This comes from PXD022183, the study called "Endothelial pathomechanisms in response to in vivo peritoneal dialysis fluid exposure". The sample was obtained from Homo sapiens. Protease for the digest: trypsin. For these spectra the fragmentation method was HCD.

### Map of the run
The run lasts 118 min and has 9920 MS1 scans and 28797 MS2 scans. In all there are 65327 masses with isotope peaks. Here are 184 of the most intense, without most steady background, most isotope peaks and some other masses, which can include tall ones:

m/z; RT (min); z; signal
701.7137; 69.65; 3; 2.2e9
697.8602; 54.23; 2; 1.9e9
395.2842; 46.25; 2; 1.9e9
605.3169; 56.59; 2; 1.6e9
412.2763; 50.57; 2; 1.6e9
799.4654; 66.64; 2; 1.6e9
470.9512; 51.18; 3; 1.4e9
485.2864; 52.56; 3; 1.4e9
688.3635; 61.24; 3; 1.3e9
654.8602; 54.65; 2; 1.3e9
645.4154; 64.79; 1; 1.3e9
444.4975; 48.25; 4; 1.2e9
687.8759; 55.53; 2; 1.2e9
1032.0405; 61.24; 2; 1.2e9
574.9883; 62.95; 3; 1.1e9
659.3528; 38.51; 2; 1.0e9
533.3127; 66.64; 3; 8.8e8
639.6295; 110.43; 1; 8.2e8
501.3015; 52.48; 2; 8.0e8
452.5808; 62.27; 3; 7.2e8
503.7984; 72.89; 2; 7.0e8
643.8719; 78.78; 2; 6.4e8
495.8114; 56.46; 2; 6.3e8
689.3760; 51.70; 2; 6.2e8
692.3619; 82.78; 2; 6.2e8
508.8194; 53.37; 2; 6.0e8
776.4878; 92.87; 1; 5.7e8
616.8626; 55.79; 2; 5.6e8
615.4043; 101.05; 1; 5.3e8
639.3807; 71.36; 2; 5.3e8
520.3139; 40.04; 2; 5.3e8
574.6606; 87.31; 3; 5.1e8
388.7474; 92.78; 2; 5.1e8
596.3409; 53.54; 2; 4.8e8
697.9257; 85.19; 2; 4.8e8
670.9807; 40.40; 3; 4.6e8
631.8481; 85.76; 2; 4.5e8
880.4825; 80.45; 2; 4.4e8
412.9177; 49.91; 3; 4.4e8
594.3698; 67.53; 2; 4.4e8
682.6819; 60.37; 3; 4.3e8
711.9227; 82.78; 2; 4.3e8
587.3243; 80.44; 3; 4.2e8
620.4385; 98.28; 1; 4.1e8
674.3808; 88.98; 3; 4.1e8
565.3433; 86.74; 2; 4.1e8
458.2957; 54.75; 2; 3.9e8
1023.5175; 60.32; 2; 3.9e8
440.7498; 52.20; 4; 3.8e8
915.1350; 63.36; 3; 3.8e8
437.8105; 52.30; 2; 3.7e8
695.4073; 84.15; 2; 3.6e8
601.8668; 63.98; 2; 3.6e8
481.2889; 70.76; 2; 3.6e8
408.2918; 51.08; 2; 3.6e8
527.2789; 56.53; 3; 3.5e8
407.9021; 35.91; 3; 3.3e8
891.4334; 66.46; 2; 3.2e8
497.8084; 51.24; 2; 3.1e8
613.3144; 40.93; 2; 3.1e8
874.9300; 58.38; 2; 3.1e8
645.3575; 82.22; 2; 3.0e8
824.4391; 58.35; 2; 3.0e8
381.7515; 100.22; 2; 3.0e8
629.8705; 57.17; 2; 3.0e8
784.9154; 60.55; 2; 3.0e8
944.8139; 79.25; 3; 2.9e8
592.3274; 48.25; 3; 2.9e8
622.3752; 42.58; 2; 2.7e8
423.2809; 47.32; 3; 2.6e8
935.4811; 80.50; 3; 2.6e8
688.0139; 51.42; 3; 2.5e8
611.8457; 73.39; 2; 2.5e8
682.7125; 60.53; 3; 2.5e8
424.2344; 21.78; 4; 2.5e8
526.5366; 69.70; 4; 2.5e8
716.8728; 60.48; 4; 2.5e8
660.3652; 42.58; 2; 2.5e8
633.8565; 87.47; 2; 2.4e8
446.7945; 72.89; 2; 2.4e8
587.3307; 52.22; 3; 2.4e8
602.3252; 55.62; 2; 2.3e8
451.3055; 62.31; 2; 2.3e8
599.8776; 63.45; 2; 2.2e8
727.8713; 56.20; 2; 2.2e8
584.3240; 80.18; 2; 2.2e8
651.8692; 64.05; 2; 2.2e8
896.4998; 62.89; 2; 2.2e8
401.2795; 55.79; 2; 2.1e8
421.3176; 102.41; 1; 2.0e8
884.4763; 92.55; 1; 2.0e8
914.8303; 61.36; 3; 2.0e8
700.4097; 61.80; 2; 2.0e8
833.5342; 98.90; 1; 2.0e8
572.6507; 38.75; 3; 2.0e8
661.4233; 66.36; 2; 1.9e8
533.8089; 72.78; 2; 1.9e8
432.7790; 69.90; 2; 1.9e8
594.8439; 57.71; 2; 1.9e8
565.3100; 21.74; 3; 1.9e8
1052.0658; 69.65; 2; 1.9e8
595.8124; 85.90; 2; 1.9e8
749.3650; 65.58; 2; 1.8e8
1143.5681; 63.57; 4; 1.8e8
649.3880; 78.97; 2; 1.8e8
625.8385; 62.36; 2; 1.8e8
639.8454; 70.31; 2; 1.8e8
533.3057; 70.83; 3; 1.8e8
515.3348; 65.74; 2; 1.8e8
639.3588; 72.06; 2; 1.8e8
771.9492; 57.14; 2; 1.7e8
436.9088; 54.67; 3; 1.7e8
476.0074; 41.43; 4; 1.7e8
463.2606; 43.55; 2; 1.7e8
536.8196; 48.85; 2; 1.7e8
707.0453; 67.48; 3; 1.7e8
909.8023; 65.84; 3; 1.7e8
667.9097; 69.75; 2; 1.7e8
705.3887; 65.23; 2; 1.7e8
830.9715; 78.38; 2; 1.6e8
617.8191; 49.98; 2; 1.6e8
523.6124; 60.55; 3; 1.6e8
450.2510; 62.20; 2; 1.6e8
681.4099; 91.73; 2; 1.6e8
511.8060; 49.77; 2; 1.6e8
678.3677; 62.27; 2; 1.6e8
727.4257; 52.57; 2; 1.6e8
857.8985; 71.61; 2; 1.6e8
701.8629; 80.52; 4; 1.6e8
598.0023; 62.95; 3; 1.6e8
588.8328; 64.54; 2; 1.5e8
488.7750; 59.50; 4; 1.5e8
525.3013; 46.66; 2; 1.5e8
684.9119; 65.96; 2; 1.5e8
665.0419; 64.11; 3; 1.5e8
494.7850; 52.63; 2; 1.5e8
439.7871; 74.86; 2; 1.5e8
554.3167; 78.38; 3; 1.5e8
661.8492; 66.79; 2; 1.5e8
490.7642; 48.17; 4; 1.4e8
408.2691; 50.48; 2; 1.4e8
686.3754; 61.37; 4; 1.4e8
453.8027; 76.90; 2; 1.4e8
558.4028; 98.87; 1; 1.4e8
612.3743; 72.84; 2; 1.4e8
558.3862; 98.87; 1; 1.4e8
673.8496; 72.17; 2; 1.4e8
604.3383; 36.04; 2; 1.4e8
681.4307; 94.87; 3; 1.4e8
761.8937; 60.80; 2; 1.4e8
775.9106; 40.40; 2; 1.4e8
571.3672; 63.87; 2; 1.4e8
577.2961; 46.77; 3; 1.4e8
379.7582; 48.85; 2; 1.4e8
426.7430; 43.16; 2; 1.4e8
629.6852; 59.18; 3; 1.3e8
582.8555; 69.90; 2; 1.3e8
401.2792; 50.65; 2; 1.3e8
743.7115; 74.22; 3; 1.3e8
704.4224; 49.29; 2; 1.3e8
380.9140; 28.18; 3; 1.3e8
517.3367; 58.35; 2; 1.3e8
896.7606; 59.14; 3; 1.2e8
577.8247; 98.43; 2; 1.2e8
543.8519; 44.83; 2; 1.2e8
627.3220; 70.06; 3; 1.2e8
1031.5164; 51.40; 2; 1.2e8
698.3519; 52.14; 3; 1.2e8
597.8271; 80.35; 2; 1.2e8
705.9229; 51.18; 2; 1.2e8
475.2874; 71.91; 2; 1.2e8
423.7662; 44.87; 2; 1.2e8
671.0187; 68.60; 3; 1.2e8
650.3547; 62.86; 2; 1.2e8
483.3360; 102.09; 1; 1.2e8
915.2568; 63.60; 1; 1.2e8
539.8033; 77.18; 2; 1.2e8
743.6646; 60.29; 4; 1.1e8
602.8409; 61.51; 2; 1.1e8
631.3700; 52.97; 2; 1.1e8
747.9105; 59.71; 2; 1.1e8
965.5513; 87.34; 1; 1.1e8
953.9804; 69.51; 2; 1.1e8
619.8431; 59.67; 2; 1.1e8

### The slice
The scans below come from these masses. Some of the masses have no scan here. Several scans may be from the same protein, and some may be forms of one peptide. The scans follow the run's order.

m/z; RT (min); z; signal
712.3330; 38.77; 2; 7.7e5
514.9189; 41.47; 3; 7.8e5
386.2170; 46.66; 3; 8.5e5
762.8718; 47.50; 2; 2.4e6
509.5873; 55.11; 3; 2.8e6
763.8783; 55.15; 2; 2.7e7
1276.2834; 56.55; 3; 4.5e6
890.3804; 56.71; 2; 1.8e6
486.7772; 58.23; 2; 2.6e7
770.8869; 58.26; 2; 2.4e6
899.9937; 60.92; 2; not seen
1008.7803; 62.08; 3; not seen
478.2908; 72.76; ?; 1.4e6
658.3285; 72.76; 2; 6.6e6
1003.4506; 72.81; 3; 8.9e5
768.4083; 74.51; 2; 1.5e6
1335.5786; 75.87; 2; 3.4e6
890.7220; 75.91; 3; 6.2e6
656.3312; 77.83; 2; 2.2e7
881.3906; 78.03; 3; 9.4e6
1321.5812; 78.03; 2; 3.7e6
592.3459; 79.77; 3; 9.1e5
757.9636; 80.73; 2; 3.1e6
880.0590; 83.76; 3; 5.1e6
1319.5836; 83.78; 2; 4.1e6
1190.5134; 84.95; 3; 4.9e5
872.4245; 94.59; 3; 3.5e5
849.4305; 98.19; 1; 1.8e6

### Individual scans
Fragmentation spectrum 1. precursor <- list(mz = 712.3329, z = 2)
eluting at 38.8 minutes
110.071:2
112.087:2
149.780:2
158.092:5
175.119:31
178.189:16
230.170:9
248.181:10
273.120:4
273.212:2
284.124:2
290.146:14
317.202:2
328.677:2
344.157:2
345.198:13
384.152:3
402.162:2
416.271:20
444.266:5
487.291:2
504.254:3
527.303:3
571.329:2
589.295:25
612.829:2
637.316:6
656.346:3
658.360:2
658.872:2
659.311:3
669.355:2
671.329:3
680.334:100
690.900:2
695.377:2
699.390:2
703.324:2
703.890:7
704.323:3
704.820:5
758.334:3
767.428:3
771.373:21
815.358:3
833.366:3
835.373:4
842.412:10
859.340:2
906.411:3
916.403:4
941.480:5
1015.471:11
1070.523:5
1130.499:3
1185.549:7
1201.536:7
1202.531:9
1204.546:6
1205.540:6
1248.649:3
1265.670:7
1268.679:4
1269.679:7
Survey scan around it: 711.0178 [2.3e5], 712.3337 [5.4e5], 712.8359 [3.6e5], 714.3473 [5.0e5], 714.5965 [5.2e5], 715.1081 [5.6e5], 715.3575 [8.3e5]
Suggested sequence: [+229.1629]-DVM[+15.9949]EDAVEDR
Estimated confidence: confident, 99%
Labelled peaks: y1+ at 175.119 | y2+ at 290.146 | y5+ at 589.295 | y6+ at 704.323 | y7+ at 833.366 | b1+ at 345.198 | b2+ at 444.266 | b5+ at 835.373 | b6+ at 906.411 | y1-NH3+ at 158.092 | y2-NH3+ at 273.120 | y3-NH3+ at 402.162 | y7-H2O+ at 815.358 | y8-CH4SO+ at 916.403 | y9-CH4SO+ at 1015.471 | b3-CH4SO+ at 527.303 | b4-CH4SO+ at 656.346 | b5-CH4SO+ at 771.373 | b6-CH4SO+ at 842.412 | b7-CH4SO+ at 941.480 | b8-CH4SO+ at 1070.523 | b9-CH4SO+ at 1185.549 | a1+ at 317.202 | a2+ at 416.271 | p-CH4SO++ at 680.334 | p-H2O++ at 703.324 | imm(R-NH3) at 112.087 | whole tag at 230.170

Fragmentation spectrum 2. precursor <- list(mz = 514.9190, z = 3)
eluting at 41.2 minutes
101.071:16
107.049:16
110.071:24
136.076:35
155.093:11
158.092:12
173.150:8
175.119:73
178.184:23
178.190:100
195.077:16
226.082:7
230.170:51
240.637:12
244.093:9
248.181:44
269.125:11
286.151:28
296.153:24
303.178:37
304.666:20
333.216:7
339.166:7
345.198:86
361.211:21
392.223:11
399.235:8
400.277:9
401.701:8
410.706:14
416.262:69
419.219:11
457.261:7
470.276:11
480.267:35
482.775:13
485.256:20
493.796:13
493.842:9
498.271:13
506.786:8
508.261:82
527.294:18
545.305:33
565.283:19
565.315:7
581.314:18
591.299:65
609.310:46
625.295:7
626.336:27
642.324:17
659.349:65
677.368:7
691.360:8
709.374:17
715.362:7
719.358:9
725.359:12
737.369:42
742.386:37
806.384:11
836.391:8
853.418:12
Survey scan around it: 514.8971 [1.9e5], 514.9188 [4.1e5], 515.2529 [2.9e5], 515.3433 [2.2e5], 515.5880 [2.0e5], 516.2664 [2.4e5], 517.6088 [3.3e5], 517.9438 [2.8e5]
Suggested sequence: [+229.1629]-DYTQM[+15.9949]NELQR
Estimated confidence: confident, 99%
Labelled peaks: y1+ at 175.119 | y2+ at 303.178 | y3+ at 416.262 | y4+ at 545.305 | y5+ at 659.349 | y6+ at 806.384 | b1+ at 345.198 | b2+ at 508.261 | b3+ at 609.310 | b4+ at 737.369 | y1-NH3+ at 158.092 | y2-NH3+ at 286.151 | y3-NH3+ at 399.235 | y4-H2O+ at 527.294 | y5-NH3+ at 642.324 | y6-CH4SO+ at 742.386 | b3-H2O+ at 591.299 | b4-H2O+ at 719.358 | a2+ at 480.267 | a3+ at 581.314 | a4+ at 709.374 | int NE-H2O at 226.082 | int NE at 244.093 | imm(Q) at 101.071 | imm(Y) at 136.076 | whole tag at 230.170

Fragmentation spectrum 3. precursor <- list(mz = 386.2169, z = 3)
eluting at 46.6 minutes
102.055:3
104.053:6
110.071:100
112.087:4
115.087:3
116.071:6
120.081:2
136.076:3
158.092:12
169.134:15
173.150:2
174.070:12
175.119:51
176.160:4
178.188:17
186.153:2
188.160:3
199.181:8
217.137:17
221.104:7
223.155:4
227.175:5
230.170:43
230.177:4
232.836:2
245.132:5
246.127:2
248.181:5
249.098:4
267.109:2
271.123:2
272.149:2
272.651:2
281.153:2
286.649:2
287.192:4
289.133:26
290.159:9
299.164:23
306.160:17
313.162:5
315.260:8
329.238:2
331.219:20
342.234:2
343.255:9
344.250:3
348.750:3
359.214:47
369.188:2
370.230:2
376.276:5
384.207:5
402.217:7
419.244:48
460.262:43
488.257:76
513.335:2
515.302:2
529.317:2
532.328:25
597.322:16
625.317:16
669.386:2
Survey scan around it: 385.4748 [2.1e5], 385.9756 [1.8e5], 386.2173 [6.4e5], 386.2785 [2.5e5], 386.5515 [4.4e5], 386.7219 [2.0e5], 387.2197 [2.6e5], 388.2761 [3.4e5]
Suggested sequence: [+229.1629]-EEHILMR
Estimated confidence: confident, 99%
Labelled peaks: y1+ at 175.119 | y2+ at 306.160 | y3+ at 419.244 | y4+ at 532.328 | y5+ at 669.386 | b1+ at 359.214 | b2+ at 488.257 | b3+ at 625.317 | b3++ at 313.162 | y1-NH3+ at 158.092 | y2-NH3+ at 289.133 | y3-NH3+ at 402.217 | y4-NH3+ at 515.302 | a1+ at 331.219 | a2+ at 460.262 | a3+ at 597.322 | int IL-CO at 199.181 | int LM-CO at 217.137 | int IL at 227.175 | int LM at 245.132 | int EH-H2O at 249.098 | int EH at 267.109 | imm(E) at 102.055 | imm(M) at 104.053 | imm(H) at 110.071 | imm(R-NH3) at 112.087 | whole tag at 230.170

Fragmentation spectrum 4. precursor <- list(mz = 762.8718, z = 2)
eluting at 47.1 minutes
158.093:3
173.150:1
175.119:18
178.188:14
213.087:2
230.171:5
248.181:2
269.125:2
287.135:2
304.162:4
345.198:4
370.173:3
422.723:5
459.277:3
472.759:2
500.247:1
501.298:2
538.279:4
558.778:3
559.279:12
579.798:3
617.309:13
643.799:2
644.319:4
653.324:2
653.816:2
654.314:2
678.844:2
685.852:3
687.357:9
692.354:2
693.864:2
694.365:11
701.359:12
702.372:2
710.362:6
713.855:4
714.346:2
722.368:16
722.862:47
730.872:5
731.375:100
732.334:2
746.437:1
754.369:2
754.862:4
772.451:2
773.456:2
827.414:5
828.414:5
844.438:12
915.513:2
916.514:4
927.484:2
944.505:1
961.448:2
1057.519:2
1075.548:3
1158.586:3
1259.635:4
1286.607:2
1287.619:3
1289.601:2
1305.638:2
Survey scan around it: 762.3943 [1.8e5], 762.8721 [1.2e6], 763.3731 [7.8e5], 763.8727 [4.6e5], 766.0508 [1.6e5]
Suggested sequence: [+229.1629]-DRVEDVMM[+15.9949]ER
Estimated confidence: leaning, 75%
Close rivals: [+229.1629]-DRVEDVM[+15.9949]MER (doubtful, 15%)
The doubt is over which residue is modified.
Labelled peaks for the first candidate: y1+ at 175.119 | y2+ at 304.162 | b1+ at 345.198 | b2+ at 501.298 | b5+ at 844.438 | b5++ at 422.723 | y1-NH3+ at 158.093 | y2-NH3+ at 287.135 | y5-CH4SO+ at 617.309 | y6-CH4SO+ at 732.334 | b5-NH3+ at 827.414 | b7-NH3+ at 1057.519 | p-CH4SO++ at 730.872 | whole tag at 230.171 | b5-NH3+ M+1 at 828.414

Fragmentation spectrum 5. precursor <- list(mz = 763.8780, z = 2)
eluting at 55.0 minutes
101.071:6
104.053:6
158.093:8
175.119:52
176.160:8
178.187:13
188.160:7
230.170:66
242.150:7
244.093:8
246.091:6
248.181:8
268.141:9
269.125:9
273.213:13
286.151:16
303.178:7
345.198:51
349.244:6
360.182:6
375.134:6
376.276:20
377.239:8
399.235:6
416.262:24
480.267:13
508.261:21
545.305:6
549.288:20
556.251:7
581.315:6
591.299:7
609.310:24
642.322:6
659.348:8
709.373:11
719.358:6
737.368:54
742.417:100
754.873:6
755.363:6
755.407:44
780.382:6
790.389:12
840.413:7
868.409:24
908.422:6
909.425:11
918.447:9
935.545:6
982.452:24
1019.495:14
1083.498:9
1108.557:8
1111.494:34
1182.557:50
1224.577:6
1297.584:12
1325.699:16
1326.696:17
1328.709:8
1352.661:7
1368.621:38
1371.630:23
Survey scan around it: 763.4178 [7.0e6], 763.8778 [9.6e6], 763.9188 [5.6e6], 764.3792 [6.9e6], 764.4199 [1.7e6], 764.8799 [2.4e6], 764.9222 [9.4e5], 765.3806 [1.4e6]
Compared with scan 2, the neutral mass is about 15.99 Da lighter. The peaks in common include that scan's b2+, b3+, b4+, y1+, y2+, y3+, y4+ and y5+. Shifted by that mass: that scan's y6+ to 790.389.
Suggested sequence: [+229.1629]-DYTQMNELQR
Estimated confidence: confident, 99%
Labelled peaks: y1+ at 175.119 | y2+ at 303.178 | y3+ at 416.262 | y4+ at 545.305 | y5+ at 659.348 | y6+ at 790.389 | y7+ at 918.447 | y8+ at 1019.495 | y9+ at 1182.557 | b1+ at 345.198 | b2+ at 508.261 | b3+ at 609.310 | b4+ at 737.368 | b5+ at 868.409 | b6+ at 982.452 | b7+ at 1111.494 | b8+ at 1224.577 | y1-NH3+ at 158.093 | y2-NH3+ at 286.151 | y3-NH3+ at 399.235 | y5-NH3+ at 642.322 | b3-H2O+ at 591.299 | b4-H2O+ at 719.358 | a2+ at 480.267 | a3+ at 581.315 | a4+ at 709.373 | a5+ at 840.413 | a7+ at 1083.498 | p-H2O++ at 754.873 | p-NH3++ at 755.363 | int LQ at 242.150 | int NE at 244.093 | int MN at 246.091 | int MNE at 375.134 | imm(Q) at 101.071 | imm(M) at 104.053 | whole tag at 230.170

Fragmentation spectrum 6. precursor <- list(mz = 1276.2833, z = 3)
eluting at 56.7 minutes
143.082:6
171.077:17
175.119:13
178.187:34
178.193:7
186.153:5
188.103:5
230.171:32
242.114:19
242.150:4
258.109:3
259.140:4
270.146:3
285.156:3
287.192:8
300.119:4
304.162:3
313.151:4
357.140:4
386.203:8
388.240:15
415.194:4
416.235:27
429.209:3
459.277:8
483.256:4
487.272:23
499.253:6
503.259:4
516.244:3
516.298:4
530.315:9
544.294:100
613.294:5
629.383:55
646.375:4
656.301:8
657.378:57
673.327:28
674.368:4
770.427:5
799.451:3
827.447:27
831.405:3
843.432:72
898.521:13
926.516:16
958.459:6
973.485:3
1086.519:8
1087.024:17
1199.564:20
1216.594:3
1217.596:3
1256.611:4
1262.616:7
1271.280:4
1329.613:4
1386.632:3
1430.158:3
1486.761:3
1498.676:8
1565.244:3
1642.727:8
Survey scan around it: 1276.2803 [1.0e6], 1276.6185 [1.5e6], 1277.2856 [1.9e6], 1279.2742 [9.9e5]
Suggested sequence: [+229.1629]-QADEDIQGTQNLLTSIESETAASEETLFNASQ[+0.9840]R
Estimated confidence: tentative, 40%
Close rivals: [+229.1629]-QADEDIQGTQN[+0.9840]LLTSIESETAASEETLFNASQR (doubtful, 5%); [+229.1629]-QADEDIQGTQNLLTSIESETAASEETLFN[+0.9840]ASQR (doubtful, 5%); none of these (tentative, 50%)
The doubt is over which residue is modified.
Labelled peaks for the first candidate: y1+ at 175.119 | y2+ at 304.162 | y23++ at 1256.611 | b3+ at 544.294 | b4+ at 673.327 | b8+ at 1086.519 | b4-NH3+ at 656.301 | a3+ at 516.298 | int QGTQ at 415.194 | whole tag at 230.171

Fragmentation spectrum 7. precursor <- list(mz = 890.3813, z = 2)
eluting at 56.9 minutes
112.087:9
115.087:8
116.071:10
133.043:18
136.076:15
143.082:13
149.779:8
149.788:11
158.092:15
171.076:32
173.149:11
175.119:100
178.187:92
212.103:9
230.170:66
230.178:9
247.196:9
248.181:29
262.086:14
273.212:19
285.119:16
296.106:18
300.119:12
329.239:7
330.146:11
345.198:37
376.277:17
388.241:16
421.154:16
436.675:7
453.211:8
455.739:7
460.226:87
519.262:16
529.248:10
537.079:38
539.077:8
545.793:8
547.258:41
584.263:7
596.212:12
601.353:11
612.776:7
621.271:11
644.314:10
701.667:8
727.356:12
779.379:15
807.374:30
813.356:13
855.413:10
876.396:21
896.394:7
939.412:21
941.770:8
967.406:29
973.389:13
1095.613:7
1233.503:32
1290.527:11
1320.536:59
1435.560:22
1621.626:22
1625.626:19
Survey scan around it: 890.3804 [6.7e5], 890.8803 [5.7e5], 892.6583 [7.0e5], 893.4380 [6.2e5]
Suggested sequence: [+229.1629]-DDSPYC[+57.0215]VTC[+57.0215]YDR
Estimated confidence: confident, 99%
Labelled peaks: y1+ at 175.119 | y3+ at 453.211 | y6+ at 813.356 | y7+ at 973.389 | y9+ at 1233.503 | y10+ at 1320.536 | y11+ at 1435.560 | b1+ at 345.198 | b2+ at 460.226 | b3+ at 547.258 | b4+ at 644.314 | b5+ at 807.374 | b6+ at 967.406 | y1-NH3+ at 158.092 | y4-NH3+ at 596.212 | b3-H2O+ at 529.248 | a3+ at 519.262 | a5+ at 779.379 | a6+ at 939.412 | int TC[+57.0215] at 262.086 | int DSP at 300.119 | int PYC[+57.0215] at 421.154 | int PYC[+57.0215]VT at 621.271 | imm(R-NH3) at 112.087 | imm(C(cam)) at 133.043 | imm(Y) at 136.076 | whole tag at 230.170

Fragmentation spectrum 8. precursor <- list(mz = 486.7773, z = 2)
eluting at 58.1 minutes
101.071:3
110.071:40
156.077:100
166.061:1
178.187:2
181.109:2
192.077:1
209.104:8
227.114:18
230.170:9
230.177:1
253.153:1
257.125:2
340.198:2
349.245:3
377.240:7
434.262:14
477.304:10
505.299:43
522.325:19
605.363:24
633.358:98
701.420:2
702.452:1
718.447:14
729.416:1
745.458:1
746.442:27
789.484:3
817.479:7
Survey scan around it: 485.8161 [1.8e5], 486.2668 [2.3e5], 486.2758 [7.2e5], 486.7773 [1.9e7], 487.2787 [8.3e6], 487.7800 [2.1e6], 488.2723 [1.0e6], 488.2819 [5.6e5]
Suggested sequence: [+229.1629]-FGAQLAH
Estimated confidence: confident, 99%
Labelled peaks: y1+ at 156.077 | y2+ at 227.114 | y3+ at 340.198 | b1+ at 377.240 | b2+ at 434.262 | b3+ at 505.299 | b4+ at 633.358 | b5+ at 746.442 | b6+ at 817.479 | y2-H2O+ at 209.104 | b5-NH3+ at 729.416 | a1+ at 349.245 | a3+ at 477.304 | a4+ at 605.363 | a5+ at 718.447 | a6+ at 789.484 | int GAQ at 257.125 | imm(Q) at 101.071 | imm(H) at 110.071 | whole tag at 230.170

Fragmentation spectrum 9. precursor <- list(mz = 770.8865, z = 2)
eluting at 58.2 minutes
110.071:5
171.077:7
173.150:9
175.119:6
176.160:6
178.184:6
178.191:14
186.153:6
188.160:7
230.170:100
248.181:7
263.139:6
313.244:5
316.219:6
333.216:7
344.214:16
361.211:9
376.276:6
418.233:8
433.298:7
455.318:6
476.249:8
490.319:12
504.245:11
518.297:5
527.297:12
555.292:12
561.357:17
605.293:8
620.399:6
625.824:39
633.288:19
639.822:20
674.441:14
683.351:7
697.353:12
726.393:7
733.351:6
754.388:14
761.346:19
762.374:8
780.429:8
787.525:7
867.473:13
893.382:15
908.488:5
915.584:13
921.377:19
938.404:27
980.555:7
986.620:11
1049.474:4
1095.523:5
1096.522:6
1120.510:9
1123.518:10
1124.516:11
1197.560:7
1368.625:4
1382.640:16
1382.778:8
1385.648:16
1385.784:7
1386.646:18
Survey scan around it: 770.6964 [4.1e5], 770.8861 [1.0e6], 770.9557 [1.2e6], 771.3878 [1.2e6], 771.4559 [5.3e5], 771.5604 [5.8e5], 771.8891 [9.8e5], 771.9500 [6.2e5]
Suggested sequence: [+229.1629]-NC[+57.0215]EQC[+57.0215]K[+229.1629]PF
Estimated confidence: confident, 99%
Labelled peaks: y2+ at 263.139 | y3+ at 620.399 | y4+ at 780.429 | y5+ at 908.488 | y7+ at 1197.560 | b1+ at 344.214 | b2+ at 504.245 | b3+ at 633.288 | b4+ at 761.346 | b5+ at 921.377 | b6++ at 639.822 | a1+ at 316.219 | a2+ at 476.249 | a3+ at 605.293 | a4+ at 733.351 | a5+ at 893.382 | p-NH3++ at 762.374 | whole tag at 230.170

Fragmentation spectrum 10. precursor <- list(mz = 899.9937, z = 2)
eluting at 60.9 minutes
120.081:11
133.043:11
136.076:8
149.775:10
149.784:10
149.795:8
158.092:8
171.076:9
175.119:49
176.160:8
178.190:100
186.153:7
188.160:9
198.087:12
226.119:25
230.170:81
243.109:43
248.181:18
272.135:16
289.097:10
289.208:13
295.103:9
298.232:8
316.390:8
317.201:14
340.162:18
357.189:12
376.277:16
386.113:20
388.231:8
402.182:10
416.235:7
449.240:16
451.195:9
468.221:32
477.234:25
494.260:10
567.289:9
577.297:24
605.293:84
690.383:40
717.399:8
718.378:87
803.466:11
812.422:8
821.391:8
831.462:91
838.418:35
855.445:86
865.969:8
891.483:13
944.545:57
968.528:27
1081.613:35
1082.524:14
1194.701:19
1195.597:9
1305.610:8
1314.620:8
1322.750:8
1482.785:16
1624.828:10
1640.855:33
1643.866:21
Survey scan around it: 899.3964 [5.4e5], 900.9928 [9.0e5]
Suggested sequence: [+229.1629]-SC[+57.0215]QIIIPQNQVNR
Estimated confidence: confident, 99%
Labelled peaks: y1+ at 175.119 | y3+ at 388.231 | y7+ at 855.445 | y8+ at 968.528 | y9+ at 1081.613 | y10+ at 1194.701 | y11+ at 1322.750 | y12+ at 1482.785 | b1+ at 317.201 | b2+ at 477.234 | b3+ at 605.293 | b4+ at 718.378 | b5+ at 831.462 | b6+ at 944.545 | y1-NH3+ at 158.092 | y2-NH3+ at 272.135 | y7-NH3+ at 838.418 | a1+ at 289.208 | a2+ at 449.240 | a3+ at 577.297 | a4+ at 690.383 | a5+ at 803.466 | p-NH3++ at 891.483 | int PQ at 226.119 | int QN at 243.109 | int C[+57.0215]Q at 289.097 | int PQN at 340.162 | int C[+57.0215]QI at 402.182 | int PQNQ at 468.221 | int PQNQV at 567.289 | imm(C(cam)) at 133.043 | whole tag at 230.170

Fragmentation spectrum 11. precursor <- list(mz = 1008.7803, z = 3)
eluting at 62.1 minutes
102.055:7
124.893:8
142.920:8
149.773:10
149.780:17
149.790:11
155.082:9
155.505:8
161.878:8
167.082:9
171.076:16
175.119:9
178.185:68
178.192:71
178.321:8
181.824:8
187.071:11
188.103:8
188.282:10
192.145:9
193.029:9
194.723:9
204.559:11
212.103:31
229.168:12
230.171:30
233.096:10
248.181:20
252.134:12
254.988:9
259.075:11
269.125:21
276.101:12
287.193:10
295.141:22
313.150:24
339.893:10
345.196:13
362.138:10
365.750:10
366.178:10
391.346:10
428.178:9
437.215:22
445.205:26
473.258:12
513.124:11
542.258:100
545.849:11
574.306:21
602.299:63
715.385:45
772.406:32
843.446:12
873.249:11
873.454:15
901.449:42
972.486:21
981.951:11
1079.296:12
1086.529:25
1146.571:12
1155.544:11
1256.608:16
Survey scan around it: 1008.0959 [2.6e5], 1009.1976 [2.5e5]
Suggested sequence: [+229.1629]-DGAELGEAGGSTPNTVTMEM[+15.9949]QC[+57.0215]PPGNAS at M+1
Estimated confidence: doubtful, 35%
Close rivals: [+229.1629]-DGAELGEAGGSTPNTVTM[+15.9949]EMQC[+57.0215]PPGNAS at M+1 (doubtful, 35%); [+229.1629]-DGAELGEAGGSTP[+15.9949]NTVTMEMQC[+57.0215]PPGNAS at M+1 (doubtful, 20%)
The doubt is over which residue is modified.
Labelled peaks for the first candidate: y5+ at 445.205 | y6+ at 542.258 | b1+ at 345.196 | b3+ at 473.258 | b4+ at 602.299 | b5+ at 715.385 | b6+ at 772.406 | b7+ at 901.449 | b8+ at 972.486 | b10+ at 1086.529 | y5-NH3+ at 428.178 | b11-H2O+ at 1155.544 | b12-H2O+ at 1256.608 | a4+ at 574.306 | a7+ at 873.454 | int PPG at 252.134 | int PGN at 269.125 | int TPN-H2O at 295.141 | int TPN at 313.150 | int TME at 362.138 | int PPGN at 366.178 | int PPGNA at 437.215 | imm(E) at 102.055 | whole tag at 230.171

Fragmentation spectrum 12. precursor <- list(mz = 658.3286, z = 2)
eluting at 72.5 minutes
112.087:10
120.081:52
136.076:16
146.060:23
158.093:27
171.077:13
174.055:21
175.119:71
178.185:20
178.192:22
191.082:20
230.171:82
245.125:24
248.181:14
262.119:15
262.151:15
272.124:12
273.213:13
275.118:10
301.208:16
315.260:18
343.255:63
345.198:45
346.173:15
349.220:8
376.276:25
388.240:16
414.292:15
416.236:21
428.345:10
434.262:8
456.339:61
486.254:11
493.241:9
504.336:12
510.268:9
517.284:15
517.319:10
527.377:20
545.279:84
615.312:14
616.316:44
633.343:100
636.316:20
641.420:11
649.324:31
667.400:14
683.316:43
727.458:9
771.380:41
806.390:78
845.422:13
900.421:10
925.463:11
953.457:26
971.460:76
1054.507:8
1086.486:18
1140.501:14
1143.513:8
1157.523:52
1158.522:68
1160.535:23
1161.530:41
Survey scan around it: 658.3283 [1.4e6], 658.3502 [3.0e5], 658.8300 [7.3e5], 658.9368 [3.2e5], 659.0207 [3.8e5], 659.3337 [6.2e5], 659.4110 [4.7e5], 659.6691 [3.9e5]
Suggested sequence: [+229.1629]-DAEAW[+3.9949]FTSR
Estimated confidence: fairly confident, 90%
Labelled peaks: y1+ at 175.119 | y2+ at 262.151 | y4+ at 510.268 | y6+ at 771.380 | y7+ at 900.421 | y8+ at 971.460 | b1+ at 345.198 | b2+ at 416.236 | b3+ at 545.279 | b4+ at 616.316 | b5+ at 806.390 | b6+ at 953.457 | b7+ at 1054.507 | y1-NH3+ at 158.093 | y2-NH3+ at 245.125 | y3-NH3+ at 346.173 | y4-NH3+ at 493.241 | y5-NH3+ at 683.316 | a2+ at 388.240 | a3+ at 517.284 | a6+ at 925.463 | p-H2O++ at 649.324 | int AW[+3.9949] at 262.119 | int AEA at 272.124 | imm(R-NH3) at 112.087 | imm(F) at 120.081 | whole tag at 230.171

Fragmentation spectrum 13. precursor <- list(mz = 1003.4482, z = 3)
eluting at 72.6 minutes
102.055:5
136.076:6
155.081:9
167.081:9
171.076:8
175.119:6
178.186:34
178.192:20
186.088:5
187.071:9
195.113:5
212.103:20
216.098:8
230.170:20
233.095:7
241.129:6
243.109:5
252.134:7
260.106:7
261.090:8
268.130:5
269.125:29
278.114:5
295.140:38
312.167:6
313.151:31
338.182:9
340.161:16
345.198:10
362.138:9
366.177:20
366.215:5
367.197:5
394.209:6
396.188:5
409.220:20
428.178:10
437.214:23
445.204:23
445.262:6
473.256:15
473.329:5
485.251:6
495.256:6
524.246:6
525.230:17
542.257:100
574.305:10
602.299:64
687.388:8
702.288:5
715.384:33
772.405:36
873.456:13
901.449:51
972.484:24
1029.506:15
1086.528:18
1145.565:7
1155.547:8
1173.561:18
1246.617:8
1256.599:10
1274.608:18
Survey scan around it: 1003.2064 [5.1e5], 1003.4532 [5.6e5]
Suggested sequence: [+229.1629]-DGAELGEAGGSTPNTVTMEMQC[+57.0215]PPGNAS at M+1
Estimated confidence: confident, 98%
Labelled peaks: y5+ at 445.204 | y6+ at 542.257 | y7+ at 702.288 | b1+ at 345.198 | b3+ at 473.256 | b4+ at 602.299 | b5+ at 715.384 | b6+ at 772.405 | b7+ at 901.449 | b8+ at 972.484 | b9+ at 1029.506 | b10+ at 1086.528 | b11+ at 1173.561 | b12+ at 1274.608 | y5-NH3+ at 428.178 | y6-H2O+ at 524.246 | y6-NH3+ at 525.230 | b11-H2O+ at 1155.547 | b12-H2O+ at 1256.599 | a3+ at 445.262 | a4+ at 574.305 | a5+ at 687.388 | a7+ at 873.456 | a11+ at 1145.565 | a12+ at 1246.617 | int PG at 155.081 | int NA at 186.088 | int GE at 187.071 | int PP at 195.113 | int PN at 212.103 | int NT at 216.098 | int TM at 233.095 | int GNA at 243.109 | int PPG at 252.134 | int MQ at 260.106 | int ME at 261.090 | int PGN at 269.125 | int TPN-H2O at 295.140 | int TPN at 313.151 | int PGNA at 340.161 | int TME at 362.138 | int PPGN at 366.177 | int PPGNA at 437.214 | imm(E) at 102.055 | whole tag at 230.170

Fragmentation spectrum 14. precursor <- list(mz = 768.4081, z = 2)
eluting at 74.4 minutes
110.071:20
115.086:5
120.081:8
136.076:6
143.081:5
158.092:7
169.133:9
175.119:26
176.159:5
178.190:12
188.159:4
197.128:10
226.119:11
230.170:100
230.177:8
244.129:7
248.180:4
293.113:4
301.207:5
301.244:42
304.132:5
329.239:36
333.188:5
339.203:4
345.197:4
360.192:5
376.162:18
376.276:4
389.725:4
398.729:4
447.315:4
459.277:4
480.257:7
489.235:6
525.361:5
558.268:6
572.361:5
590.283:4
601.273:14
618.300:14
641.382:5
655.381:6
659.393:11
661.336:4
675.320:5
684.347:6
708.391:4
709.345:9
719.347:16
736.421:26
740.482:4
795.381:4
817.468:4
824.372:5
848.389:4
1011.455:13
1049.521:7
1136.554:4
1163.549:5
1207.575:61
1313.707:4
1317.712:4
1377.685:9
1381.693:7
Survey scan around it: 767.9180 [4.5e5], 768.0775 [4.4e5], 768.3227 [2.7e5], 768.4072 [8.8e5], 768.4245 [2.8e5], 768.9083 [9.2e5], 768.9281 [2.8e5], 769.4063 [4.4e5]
Suggested sequence: [+229.1629]-VPVYETPAGW[+31.9898]R
Estimated confidence: fairly confident, 90%
Labelled peaks: y1+ at 175.119 | y5+ at 618.300 | y6+ at 719.347 | y7+ at 848.389 | y8+ at 1011.455 | y10+ at 1207.575 | b1+ at 329.239 | b3+ at 525.361 | b5+ at 817.468 | y1-NH3+ at 158.092 | y2-NH3+ at 376.162 | y5-NH3+ at 601.273 | a1+ at 301.244 | int PAG at 226.119 | int PVY at 360.192 | int PVYE at 489.235 | int PVYET at 590.283 | imm(Y) at 136.076 | whole tag at 230.170

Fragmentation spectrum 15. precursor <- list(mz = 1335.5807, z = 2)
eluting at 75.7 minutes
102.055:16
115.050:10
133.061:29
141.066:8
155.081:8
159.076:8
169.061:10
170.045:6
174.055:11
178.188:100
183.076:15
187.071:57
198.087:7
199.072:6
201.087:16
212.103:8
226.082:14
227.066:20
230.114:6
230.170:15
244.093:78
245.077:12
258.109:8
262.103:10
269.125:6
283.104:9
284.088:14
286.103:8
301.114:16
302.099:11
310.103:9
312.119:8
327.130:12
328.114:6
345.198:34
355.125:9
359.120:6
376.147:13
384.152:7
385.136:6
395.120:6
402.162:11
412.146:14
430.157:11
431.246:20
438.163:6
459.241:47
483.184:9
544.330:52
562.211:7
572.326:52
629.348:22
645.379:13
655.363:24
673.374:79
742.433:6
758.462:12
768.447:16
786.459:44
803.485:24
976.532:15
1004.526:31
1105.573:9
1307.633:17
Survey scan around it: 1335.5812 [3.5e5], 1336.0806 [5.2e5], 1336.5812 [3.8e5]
Suggested sequence: [+229.1629]-DNLTLW[+31.9898]TSDTQGDEAEAGEGGEN
Estimated confidence: fairly confident, 90%
Labelled peaks: y1+ at 133.061 | y2+ at 262.103 | y4+ at 376.147 | y6+ at 562.211 | b1+ at 345.198 | b2+ at 459.241 | b3+ at 572.326 | b4+ at 673.374 | b5+ at 786.459 | b6+ at 1004.526 | b7+ at 1105.573 | b9+ at 1307.633 | y1-H2O+ at 115.050 | y2-H2O+ at 244.093 | y2-NH3+ at 245.077 | y3-H2O+ at 301.114 | y3-NH3+ at 302.099 | y4-NH3+ at 359.120 | b4-H2O+ at 655.363 | b5-H2O+ at 768.447 | a2+ at 431.246 | a3+ at 544.330 | a4+ at 645.379 | a5+ at 758.462 | a6+ at 976.532 | int GE-CO at 159.076 | int GE-H2O at 169.061 | int EA-H2O at 183.076 | int GE at 187.071 | int EA at 201.087 | int TQ-H2O at 212.103 | int TQ at 230.114 | int EAG at 258.109 | int DTQG at 402.162 | int QGDE at 430.157 | imm(E) at 102.055 | whole tag at 230.170

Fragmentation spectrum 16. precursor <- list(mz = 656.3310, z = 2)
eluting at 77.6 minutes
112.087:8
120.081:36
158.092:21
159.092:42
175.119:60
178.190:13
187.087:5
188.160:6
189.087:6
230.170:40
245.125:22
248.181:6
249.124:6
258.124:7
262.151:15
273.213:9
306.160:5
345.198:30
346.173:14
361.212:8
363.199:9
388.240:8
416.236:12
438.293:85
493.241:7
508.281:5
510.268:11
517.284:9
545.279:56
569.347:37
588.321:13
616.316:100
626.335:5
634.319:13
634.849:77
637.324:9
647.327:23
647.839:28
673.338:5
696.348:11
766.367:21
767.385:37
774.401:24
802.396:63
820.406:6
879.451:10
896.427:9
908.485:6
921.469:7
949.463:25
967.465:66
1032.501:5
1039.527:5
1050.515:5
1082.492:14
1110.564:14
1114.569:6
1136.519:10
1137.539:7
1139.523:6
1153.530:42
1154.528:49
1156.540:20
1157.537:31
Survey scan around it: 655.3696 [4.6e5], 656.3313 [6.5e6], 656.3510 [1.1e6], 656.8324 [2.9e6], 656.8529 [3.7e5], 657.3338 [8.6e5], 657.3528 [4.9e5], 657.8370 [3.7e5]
Compared with scan 12, this peptide measures about 4.00 Da lighter. Recurring here: scan 12's b1+, b2+, b3+, b4+, y1+, y2+ and y4+. Shifted by that mass: that scan's b5+ to 802.396, b6+ to 949.463, b7+ to 1050.515, y6+ to 767.385, y7+ to 896.427.
Suggested sequence: [+229.1629]-DAEAWFTSR
Estimated confidence: confident, 99%
Labelled peaks: y1+ at 175.119 | y2+ at 262.151 | y3+ at 363.199 | y4+ at 510.268 | y5+ at 696.348 | y6+ at 767.385 | y7+ at 896.427 | y8+ at 967.465 | b1+ at 345.198 | b2+ at 416.236 | b3+ at 545.279 | b4+ at 616.316 | b5+ at 802.396 | b6+ at 949.463 | b7+ at 1050.515 | b8+ at 1137.539 | y1-NH3+ at 158.092 | y2-NH3+ at 245.125 | y3-NH3+ at 346.173 | y4-NH3+ at 493.241 | b7-H2O+ at 1032.501 | a2+ at 388.240 | a3+ at 517.284 | a4+ at 588.321 | a5+ at 774.401 | a6+ at 921.469 | p-H2O++ at 647.327 | int TS at 189.087 | int FT at 249.124 | int AW at 258.124 | imm(R-NH3) at 112.087 | imm(F) at 120.081 | imm(W) at 159.092 | whole tag at 230.170

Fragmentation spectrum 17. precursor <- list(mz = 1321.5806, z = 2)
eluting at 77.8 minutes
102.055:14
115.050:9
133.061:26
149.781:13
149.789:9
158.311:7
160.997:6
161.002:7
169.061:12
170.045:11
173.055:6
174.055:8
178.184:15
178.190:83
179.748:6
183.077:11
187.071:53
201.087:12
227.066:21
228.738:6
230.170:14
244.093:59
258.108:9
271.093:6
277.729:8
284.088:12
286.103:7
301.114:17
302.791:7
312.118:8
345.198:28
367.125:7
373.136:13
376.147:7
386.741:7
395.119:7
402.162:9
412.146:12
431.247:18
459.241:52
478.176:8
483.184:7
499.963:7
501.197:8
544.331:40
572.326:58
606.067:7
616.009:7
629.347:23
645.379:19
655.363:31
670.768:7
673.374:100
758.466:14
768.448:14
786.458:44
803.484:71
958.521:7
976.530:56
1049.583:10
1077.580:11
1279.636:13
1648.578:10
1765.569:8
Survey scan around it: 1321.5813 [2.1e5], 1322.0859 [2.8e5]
Suggested sequence: [+229.1629]-DNLTLW[+3.9949]TSDTQGDEAEAGEGGEN
Estimated confidence: tentative, 40%
Close rivals: none of these (tentative, 60%)
Labelled peaks: y1+ at 133.061 | y4+ at 376.147 | b1+ at 345.198 | b2+ at 459.241 | b3+ at 572.326 | b4+ at 673.374 | b5+ at 786.458 | b6+ at 976.530 | b7+ at 1077.580 | b9+ at 1279.636 | y1-H2O+ at 115.050 | y2-H2O+ at 244.093 | y3-H2O+ at 301.114 | b4-H2O+ at 655.363 | b5-H2O+ at 768.448 | b6-H2O+ at 958.521 | a2+ at 431.247 | a3+ at 544.331 | a4+ at 645.379 | a5+ at 758.466 | a7+ at 1049.583 | int GE-H2O at 169.061 | int GD at 173.055 | int EA-H2O at 183.077 | int GE at 187.071 | int EA at 201.087 | int EAG at 258.108 | int GDEA at 373.136 | int DTQG at 402.162 | imm(E) at 102.055 | whole tag at 230.170

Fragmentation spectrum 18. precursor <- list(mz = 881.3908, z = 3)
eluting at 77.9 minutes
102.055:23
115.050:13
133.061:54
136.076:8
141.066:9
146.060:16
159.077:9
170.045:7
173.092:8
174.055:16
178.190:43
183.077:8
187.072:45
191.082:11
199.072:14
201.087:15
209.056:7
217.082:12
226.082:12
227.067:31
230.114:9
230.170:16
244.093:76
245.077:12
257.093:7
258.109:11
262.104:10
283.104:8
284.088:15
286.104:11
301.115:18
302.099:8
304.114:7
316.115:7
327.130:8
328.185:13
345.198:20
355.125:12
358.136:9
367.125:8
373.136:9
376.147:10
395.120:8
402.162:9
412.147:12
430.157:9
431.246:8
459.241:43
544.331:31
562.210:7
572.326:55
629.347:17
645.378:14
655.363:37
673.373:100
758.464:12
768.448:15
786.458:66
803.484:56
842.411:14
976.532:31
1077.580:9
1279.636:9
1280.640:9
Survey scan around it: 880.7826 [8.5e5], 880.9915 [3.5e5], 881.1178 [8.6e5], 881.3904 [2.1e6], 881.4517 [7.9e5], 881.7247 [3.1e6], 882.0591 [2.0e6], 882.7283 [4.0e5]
Relative to scan 15, the neutral mass is about 28.00 Da lighter. Recurring here: that scan's b2+, b3+, b4+, b5+, y1+, y2+, y4+ and y6+. Shifted by that mass: that scan's b6+ to 976.532, b7+ to 1077.580, b9+ to 1279.636.
Suggested sequence: [+229.1629]-DNLTLW[+3.9949]TSDTQGDEAEAGEGGEN
Estimated confidence: fairly confident, 90%
Labelled peaks: y1+ at 133.061 | y2+ at 262.104 | y4+ at 376.147 | y6+ at 562.210 | b1+ at 345.198 | b2+ at 459.241 | b3+ at 572.326 | b4+ at 673.373 | b5+ at 786.458 | b6+ at 976.532 | b7+ at 1077.580 | b9+ at 1279.636 | y1-H2O+ at 115.050 | y2-H2O+ at 244.093 | y2-NH3+ at 245.077 | y3-H2O+ at 301.115 | y3-NH3+ at 302.099 | y4-H2O+ at 358.136 | b4-H2O+ at 655.363 | b5-H2O+ at 768.448 | a2+ at 431.246 | a3+ at 544.331 | a4+ at 645.378 | a5+ at 758.464 | int GE-CO at 159.077 | int EA-CO at 173.092 | int EA-H2O at 183.077 | int GE at 187.072 | int DT-H2O at 199.072 | int EA at 201.087 | int DT at 217.082 | int TQ at 230.114 | int EAG at 258.109 | int TSD-H2O at 286.104 | int TSD at 304.114 | int DEA at 316.115 | int GDEA at 373.136 | int DTQG at 402.162 | int QGDE at 430.157 | imm(E) at 102.055 | whole tag at 230.170 | b9+ M+1 at 1280.640

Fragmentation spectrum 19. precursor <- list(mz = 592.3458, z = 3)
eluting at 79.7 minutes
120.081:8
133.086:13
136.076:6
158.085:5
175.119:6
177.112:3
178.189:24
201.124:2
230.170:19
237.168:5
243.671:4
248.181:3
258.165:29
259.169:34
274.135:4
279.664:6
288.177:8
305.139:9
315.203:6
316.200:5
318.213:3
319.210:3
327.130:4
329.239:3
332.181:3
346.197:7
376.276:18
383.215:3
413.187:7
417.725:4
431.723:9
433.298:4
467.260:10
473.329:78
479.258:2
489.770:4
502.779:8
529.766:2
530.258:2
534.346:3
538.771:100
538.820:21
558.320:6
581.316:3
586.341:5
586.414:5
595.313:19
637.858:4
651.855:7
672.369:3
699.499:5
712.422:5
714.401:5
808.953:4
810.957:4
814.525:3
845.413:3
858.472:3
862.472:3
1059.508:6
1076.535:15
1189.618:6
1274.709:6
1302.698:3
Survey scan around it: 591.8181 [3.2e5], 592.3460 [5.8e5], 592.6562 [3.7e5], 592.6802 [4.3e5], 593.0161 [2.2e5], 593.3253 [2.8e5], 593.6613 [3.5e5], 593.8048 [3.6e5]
Suggested sequence: [+229.1629]-GRDW[+3.9949]NVDLIPK[+229.1629]
Estimated confidence: fairly confident, 90%
Labelled peaks: y1+ at 376.276 | y2+ at 473.329 | y2++ at 237.168 | y3+ at 586.414 | y4+ at 699.499 | y5+ at 814.525 | b3+ at 558.320 | b3++ at 279.664 | b5++ at 431.723 | b7+ at 1076.535 | b7++ at 538.771 | b8+ at 1189.618 | b8++ at 595.313 | b9+ at 1302.698 | b9++ at 651.855 | b5-NH3+ at 845.413 | b7-NH3+ at 1059.508 | b7-H2O++ at 529.766 | b7-NH3++ at 530.258 | a9+ at 1274.709 | p-H2O+++ at 586.341 | whole tag at 230.170

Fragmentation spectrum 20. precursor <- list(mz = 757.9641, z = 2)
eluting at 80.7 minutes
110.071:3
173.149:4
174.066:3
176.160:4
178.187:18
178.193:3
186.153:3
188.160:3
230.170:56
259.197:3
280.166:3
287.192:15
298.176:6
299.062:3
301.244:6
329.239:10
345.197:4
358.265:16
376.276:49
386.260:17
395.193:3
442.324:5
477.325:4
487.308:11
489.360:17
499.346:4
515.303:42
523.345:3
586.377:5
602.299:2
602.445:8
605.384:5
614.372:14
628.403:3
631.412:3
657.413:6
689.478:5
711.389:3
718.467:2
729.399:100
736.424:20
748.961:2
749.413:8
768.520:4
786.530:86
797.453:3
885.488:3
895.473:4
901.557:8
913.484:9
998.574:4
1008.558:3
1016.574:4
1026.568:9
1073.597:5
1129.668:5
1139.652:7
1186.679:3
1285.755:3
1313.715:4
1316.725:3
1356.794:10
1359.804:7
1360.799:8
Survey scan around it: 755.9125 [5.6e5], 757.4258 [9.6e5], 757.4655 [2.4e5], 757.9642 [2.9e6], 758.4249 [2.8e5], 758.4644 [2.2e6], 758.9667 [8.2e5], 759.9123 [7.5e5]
Suggested sequence: [+229.1629]-GVEVDPSLIK[+229.1629]
Estimated confidence: confident, 99%
Labelled peaks: y1+ at 376.276 | y2+ at 489.360 | y3+ at 602.445 | y4+ at 689.478 | y5+ at 786.530 | y6+ at 901.557 | y8+ at 1129.668 | b1+ at 287.192 | b2+ at 386.260 | b3+ at 515.303 | b4+ at 614.372 | b5+ at 729.399 | b7+ at 913.484 | b8+ at 1026.568 | b9+ at 1139.652 | y5-H2O+ at 768.520 | b5-H2O+ at 711.389 | b7-H2O+ at 895.473 | b8-H2O+ at 1008.558 | a1+ at 259.197 | a2+ at 358.265 | a3+ at 487.308 | a4+ at 586.377 | a7+ at 885.488 | a8+ at 998.574 | p-H2O++ at 748.961 | int PSL-H2O at 280.166 | int PSL at 298.176 | whole tag at 230.170

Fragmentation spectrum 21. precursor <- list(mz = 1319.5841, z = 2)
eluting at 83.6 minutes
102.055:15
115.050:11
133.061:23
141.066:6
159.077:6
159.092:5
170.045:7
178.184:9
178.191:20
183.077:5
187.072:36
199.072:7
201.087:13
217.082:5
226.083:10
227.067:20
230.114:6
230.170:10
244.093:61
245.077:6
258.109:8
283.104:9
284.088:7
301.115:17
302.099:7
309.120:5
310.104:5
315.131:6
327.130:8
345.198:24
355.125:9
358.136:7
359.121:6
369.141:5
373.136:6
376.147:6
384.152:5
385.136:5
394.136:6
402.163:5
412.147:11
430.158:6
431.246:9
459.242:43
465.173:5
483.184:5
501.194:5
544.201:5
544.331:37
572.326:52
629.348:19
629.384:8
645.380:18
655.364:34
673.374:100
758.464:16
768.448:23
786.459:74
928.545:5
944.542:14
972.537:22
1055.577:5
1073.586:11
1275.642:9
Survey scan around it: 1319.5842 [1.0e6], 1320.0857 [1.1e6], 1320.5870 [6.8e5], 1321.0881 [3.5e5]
Against scan 18, the neutral mass is about 4.00 Da lighter. Shared peaks include scan 18's b1+, b2+, b3+, b4+, b5+, y1+ and y4+. Moved by the same mass: that scan's b6+ to 972.537, b7+ to 1073.586, b9+ to 1275.642.
Suggested sequence: [+229.1629]-DNLTLWTSDTQGDEAEAGEGGEN
Estimated confidence: fairly confident, 90%
Labelled peaks: y1+ at 133.061 | y4+ at 376.147 | b1+ at 345.198 | b2+ at 459.242 | b3+ at 572.326 | b4+ at 673.374 | b5+ at 786.459 | b6+ at 972.537 | b7+ at 1073.586 | b9+ at 1275.642 | y1-H2O+ at 115.050 | y2-H2O+ at 244.093 | y2-NH3+ at 245.077 | y3-H2O+ at 301.115 | y3-NH3+ at 302.099 | y4-H2O+ at 358.136 | y4-NH3+ at 359.121 | y6-H2O+ at 544.201 | b4-H2O+ at 655.364 | b5-H2O+ at 768.448 | b7-H2O+ at 1055.577 | a2+ at 431.246 | a3+ at 544.331 | a4+ at 645.380 | a5+ at 758.464 | a6+ at 944.542 | int GE-CO at 159.077 | int EA-H2O at 183.077 | int GE at 187.072 | int DT-H2O at 199.072 | int EA at 201.087 | int DT at 217.082 | int TQ at 230.114 | int EAG at 258.109 | int AGEG at 315.131 | int GDEA at 373.136 | int DTQG at 402.163 | int QGDE at 430.158 | imm(E) at 102.055 | imm(W) at 159.092 | whole tag at 230.170

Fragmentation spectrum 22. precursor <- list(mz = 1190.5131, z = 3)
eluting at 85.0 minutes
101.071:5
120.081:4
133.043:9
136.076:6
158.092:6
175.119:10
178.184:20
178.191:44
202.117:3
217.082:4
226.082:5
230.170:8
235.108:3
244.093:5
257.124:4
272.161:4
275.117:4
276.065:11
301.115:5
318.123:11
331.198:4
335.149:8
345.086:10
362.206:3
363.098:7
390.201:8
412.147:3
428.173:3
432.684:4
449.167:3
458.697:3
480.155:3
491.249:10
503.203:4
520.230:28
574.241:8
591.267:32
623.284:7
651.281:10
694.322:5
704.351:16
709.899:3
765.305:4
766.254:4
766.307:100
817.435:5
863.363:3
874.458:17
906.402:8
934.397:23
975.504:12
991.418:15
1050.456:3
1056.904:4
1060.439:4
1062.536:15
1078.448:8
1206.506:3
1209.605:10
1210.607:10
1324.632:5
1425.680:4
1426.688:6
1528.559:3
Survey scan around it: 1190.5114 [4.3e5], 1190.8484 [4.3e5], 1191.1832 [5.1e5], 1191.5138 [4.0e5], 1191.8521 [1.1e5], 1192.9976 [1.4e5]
Suggested sequence: [+229.1629]-C[+57.0215]TC[+57.0215]DPAGSQNEGIC[+57.0215]DSYTDFSTGLIAGQC[+57.0215]R
Estimated confidence: confident, 99%
Labelled peaks: y1+ at 175.119 | y2+ at 335.149 | y4+ at 520.230 | y5+ at 591.267 | y6+ at 704.351 | y7+ at 817.435 | y8+ at 874.458 | y9+ at 975.504 | y10+ at 1062.536 | y11+ at 1209.605 | y12+ at 1324.632 | y13+ at 1425.680 | b1+ at 390.201 | b2+ at 491.249 | b3+ at 651.281 | b4+ at 766.307 | b5+ at 863.363 | b6+ at 934.397 | b7+ at 991.418 | b8+ at 1078.448 | b9+ at 1206.506 | y1-NH3+ at 158.092 | y2-NH3+ at 318.123 | y4-NH3+ at 503.203 | y5-NH3+ at 574.241 | b8-H2O+ at 1060.439 | a1+ at 362.206 | a3+ at 623.284 | a6+ at 906.402 | a8+ at 1050.456 | int TD at 217.082 | int NE-H2O at 226.082 | int FS at 235.108 | int NE at 244.093 | int AGQ at 257.124 | int TGL at 272.161 | int C[+57.0215]D at 276.065 | int NEG at 301.115 | int C[+57.0215]DS-H2O at 345.086 | int C[+57.0215]DS at 363.098 | imm(Q) at 101.071 | imm(F) at 120.081 | imm(C(cam)) at 133.043 | imm(Y) at 136.076 | whole tag at 230.170 | y11+ M+1 at 1210.607 | y13+ M+1 at 1426.688

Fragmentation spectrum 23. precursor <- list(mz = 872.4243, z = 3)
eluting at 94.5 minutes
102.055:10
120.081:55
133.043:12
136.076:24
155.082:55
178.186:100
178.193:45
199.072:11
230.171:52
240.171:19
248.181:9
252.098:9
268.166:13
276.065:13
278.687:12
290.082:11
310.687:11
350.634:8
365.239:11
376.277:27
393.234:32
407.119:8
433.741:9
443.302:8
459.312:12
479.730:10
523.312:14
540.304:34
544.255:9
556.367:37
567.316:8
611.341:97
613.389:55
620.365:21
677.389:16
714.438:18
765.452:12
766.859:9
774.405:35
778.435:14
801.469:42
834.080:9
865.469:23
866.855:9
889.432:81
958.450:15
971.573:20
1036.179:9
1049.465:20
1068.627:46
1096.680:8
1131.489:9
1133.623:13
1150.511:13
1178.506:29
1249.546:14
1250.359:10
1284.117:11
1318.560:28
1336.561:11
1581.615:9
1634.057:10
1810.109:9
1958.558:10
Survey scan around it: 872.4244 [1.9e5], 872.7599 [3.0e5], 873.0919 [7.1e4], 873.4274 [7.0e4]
Suggested sequence: [+229.1629]-YFAYDC[+57.0215]EASFPGISTGPM[+15.9949]K[+229.1629]
Estimated confidence: confident, 99%
Labelled peaks: y1+ at 376.277 | y2+ at 523.312 | y3+ at 620.365 | y3++ at 310.687 | y4+ at 677.389 | y5+ at 778.435 | y6+ at 865.469 | b1+ at 393.234 | b2+ at 540.304 | b3+ at 611.341 | b4+ at 774.405 | b5+ at 889.432 | b6+ at 1049.465 | b7+ at 1178.506 | b8+ at 1249.546 | y2-CH4SO+ at 459.312 | y3-CH4SO+ at 556.367 | y3-CH4SO++ at 278.687 | y4-CH4SO+ at 613.389 | y5-CH4SO+ at 714.438 | y6-CH4SO+ at 801.469 | y8-CH4SO+ at 971.573 | y9-CH4SO+ at 1068.627 | b9-H2O+ at 1318.560 | a1+ at 365.239 | a7+ at 1150.511 | int PG at 155.082 | int PGI at 268.166 | int DC[+57.0215] at 276.065 | int C[+57.0215]E at 290.082 | imm(E) at 102.055 | imm(F) at 120.081 | imm(C(cam)) at 133.043 | imm(Y) at 136.076 | whole tag at 230.171

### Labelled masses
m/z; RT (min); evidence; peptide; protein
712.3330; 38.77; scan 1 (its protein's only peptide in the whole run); [+229.1629]-DVM[+15.9949]EDAVEDR; STXBP2 (rests on one peptide)
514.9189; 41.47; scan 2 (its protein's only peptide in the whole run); [+229.1629]-DYTQM[+15.9949]NELQR; GPX1 (rests on one peptide)
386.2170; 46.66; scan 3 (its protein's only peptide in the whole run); [+229.1629]-EEHILMR; IRAG1 (rests on one peptide)
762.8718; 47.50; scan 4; [+229.1629]-DRVEDVMM[+15.9949]ER (site uncertain); LAMB1
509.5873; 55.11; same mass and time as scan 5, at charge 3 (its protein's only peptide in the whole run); [+229.1629]-DYTQMNELQR; GPX1 (rests on one peptide)
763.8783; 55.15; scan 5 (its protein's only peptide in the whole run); [+229.1629]-DYTQMNELQR; GPX1 (rests on one peptide)
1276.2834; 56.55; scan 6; [+229.1629]-QADEDIQGTQNLLTSIESETAASEETLFNASQ[+0.9840]R (only a guess); LAMB1, if the peptide is right
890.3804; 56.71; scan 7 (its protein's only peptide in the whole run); [+229.1629]-DDSPYC[+57.0215]VTC[+57.0215]YDR; FHL5 (rests on one peptide)
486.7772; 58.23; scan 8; [+229.1629]-FGAQLAH; KRT19 (or a close relative)
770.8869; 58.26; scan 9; [+229.1629]-NC[+57.0215]EQC[+57.0215]K[+229.1629]PF; LAMB1
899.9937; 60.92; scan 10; [+229.1629]-SC[+57.0215]QIIIPQNQVNR; GDI2 (or a close relative)
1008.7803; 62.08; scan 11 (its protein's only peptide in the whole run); [+229.1629]-DGAELGEAGGSTPNTVTMEM[+15.9949]QC[+57.0215]PPGNAS at M+1 (site uncertain); MRGPRF (rests on one peptide)
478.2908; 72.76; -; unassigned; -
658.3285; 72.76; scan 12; [+229.1629]-DAEAW[+3.9949]FTSR; KRT19 (or a close relative)
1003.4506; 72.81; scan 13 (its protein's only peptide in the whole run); [+229.1629]-DGAELGEAGGSTPNTVTMEMQC[+57.0215]PPGNAS at M+1; MRGPRF (rests on one peptide)
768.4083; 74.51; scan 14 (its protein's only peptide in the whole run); [+229.1629]-VPVYETPAGW[+31.9898]R; PGM5 (rests on one peptide)
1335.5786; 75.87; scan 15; [+229.1629]-DNLTLW[+31.9898]TSDTQGDEAEAGEGGEN; YWHAZ
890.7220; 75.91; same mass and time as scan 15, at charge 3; [+229.1629]-DNLTLW[+31.9898]TSDTQGDEAEAGEGGEN; YWHAZ
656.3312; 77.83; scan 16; [+229.1629]-DAEAWFTSR; KRT19 (or a close relative)
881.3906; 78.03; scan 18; [+229.1629]-DNLTLW[+3.9949]TSDTQGDEAEAGEGGEN; YWHAZ
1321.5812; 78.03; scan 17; [+229.1629]-DNLTLW[+3.9949]TSDTQGDEAEAGEGGEN (only a guess); YWHAZ, if the peptide is right
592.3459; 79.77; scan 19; [+229.1629]-GRDW[+3.9949]NVDLIPK[+229.1629]; GDI2 (or a close relative)
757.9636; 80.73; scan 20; [+229.1629]-GVEVDPSLIK[+229.1629]; OPA1
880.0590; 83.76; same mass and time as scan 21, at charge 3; [+229.1629]-DNLTLWTSDTQGDEAEAGEGGEN; YWHAZ
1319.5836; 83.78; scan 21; [+229.1629]-DNLTLWTSDTQGDEAEAGEGGEN; YWHAZ
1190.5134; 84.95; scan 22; [+229.1629]-C[+57.0215]TC[+57.0215]DPAGSQNEGIC[+57.0215]DSYTDFSTGLIAGQC[+57.0215]R; LAMB1
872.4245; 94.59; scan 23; [+229.1629]-YFAYDC[+57.0215]EASFPGISTGPM[+15.9949]K[+229.1629]; LAMB1
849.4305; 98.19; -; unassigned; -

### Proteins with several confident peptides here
- Scans 4, 9, 22 and 23: 4 peptides of Laminin subunit beta-1 (LAMB1, P07942). These scans cover residues 165-183, 373-380, 398-427 and 1354-1363 of its 1786 residues. Scan 6 may belong here too.
- Scans 8, 12 and 16: 2 peptides of Keratin, type I cytoskeletal 19 (KRT19, P08727). These scans cover residues 266-274 and 331-337 of its 400 residues.
- Scans 10 and 19: 2 peptides of Rab GDP dissociation inhibitor beta (GDI2, P50395). These scans cover residues 69-79 and 316-328 of its 445 residues. Each could also come from a close relative.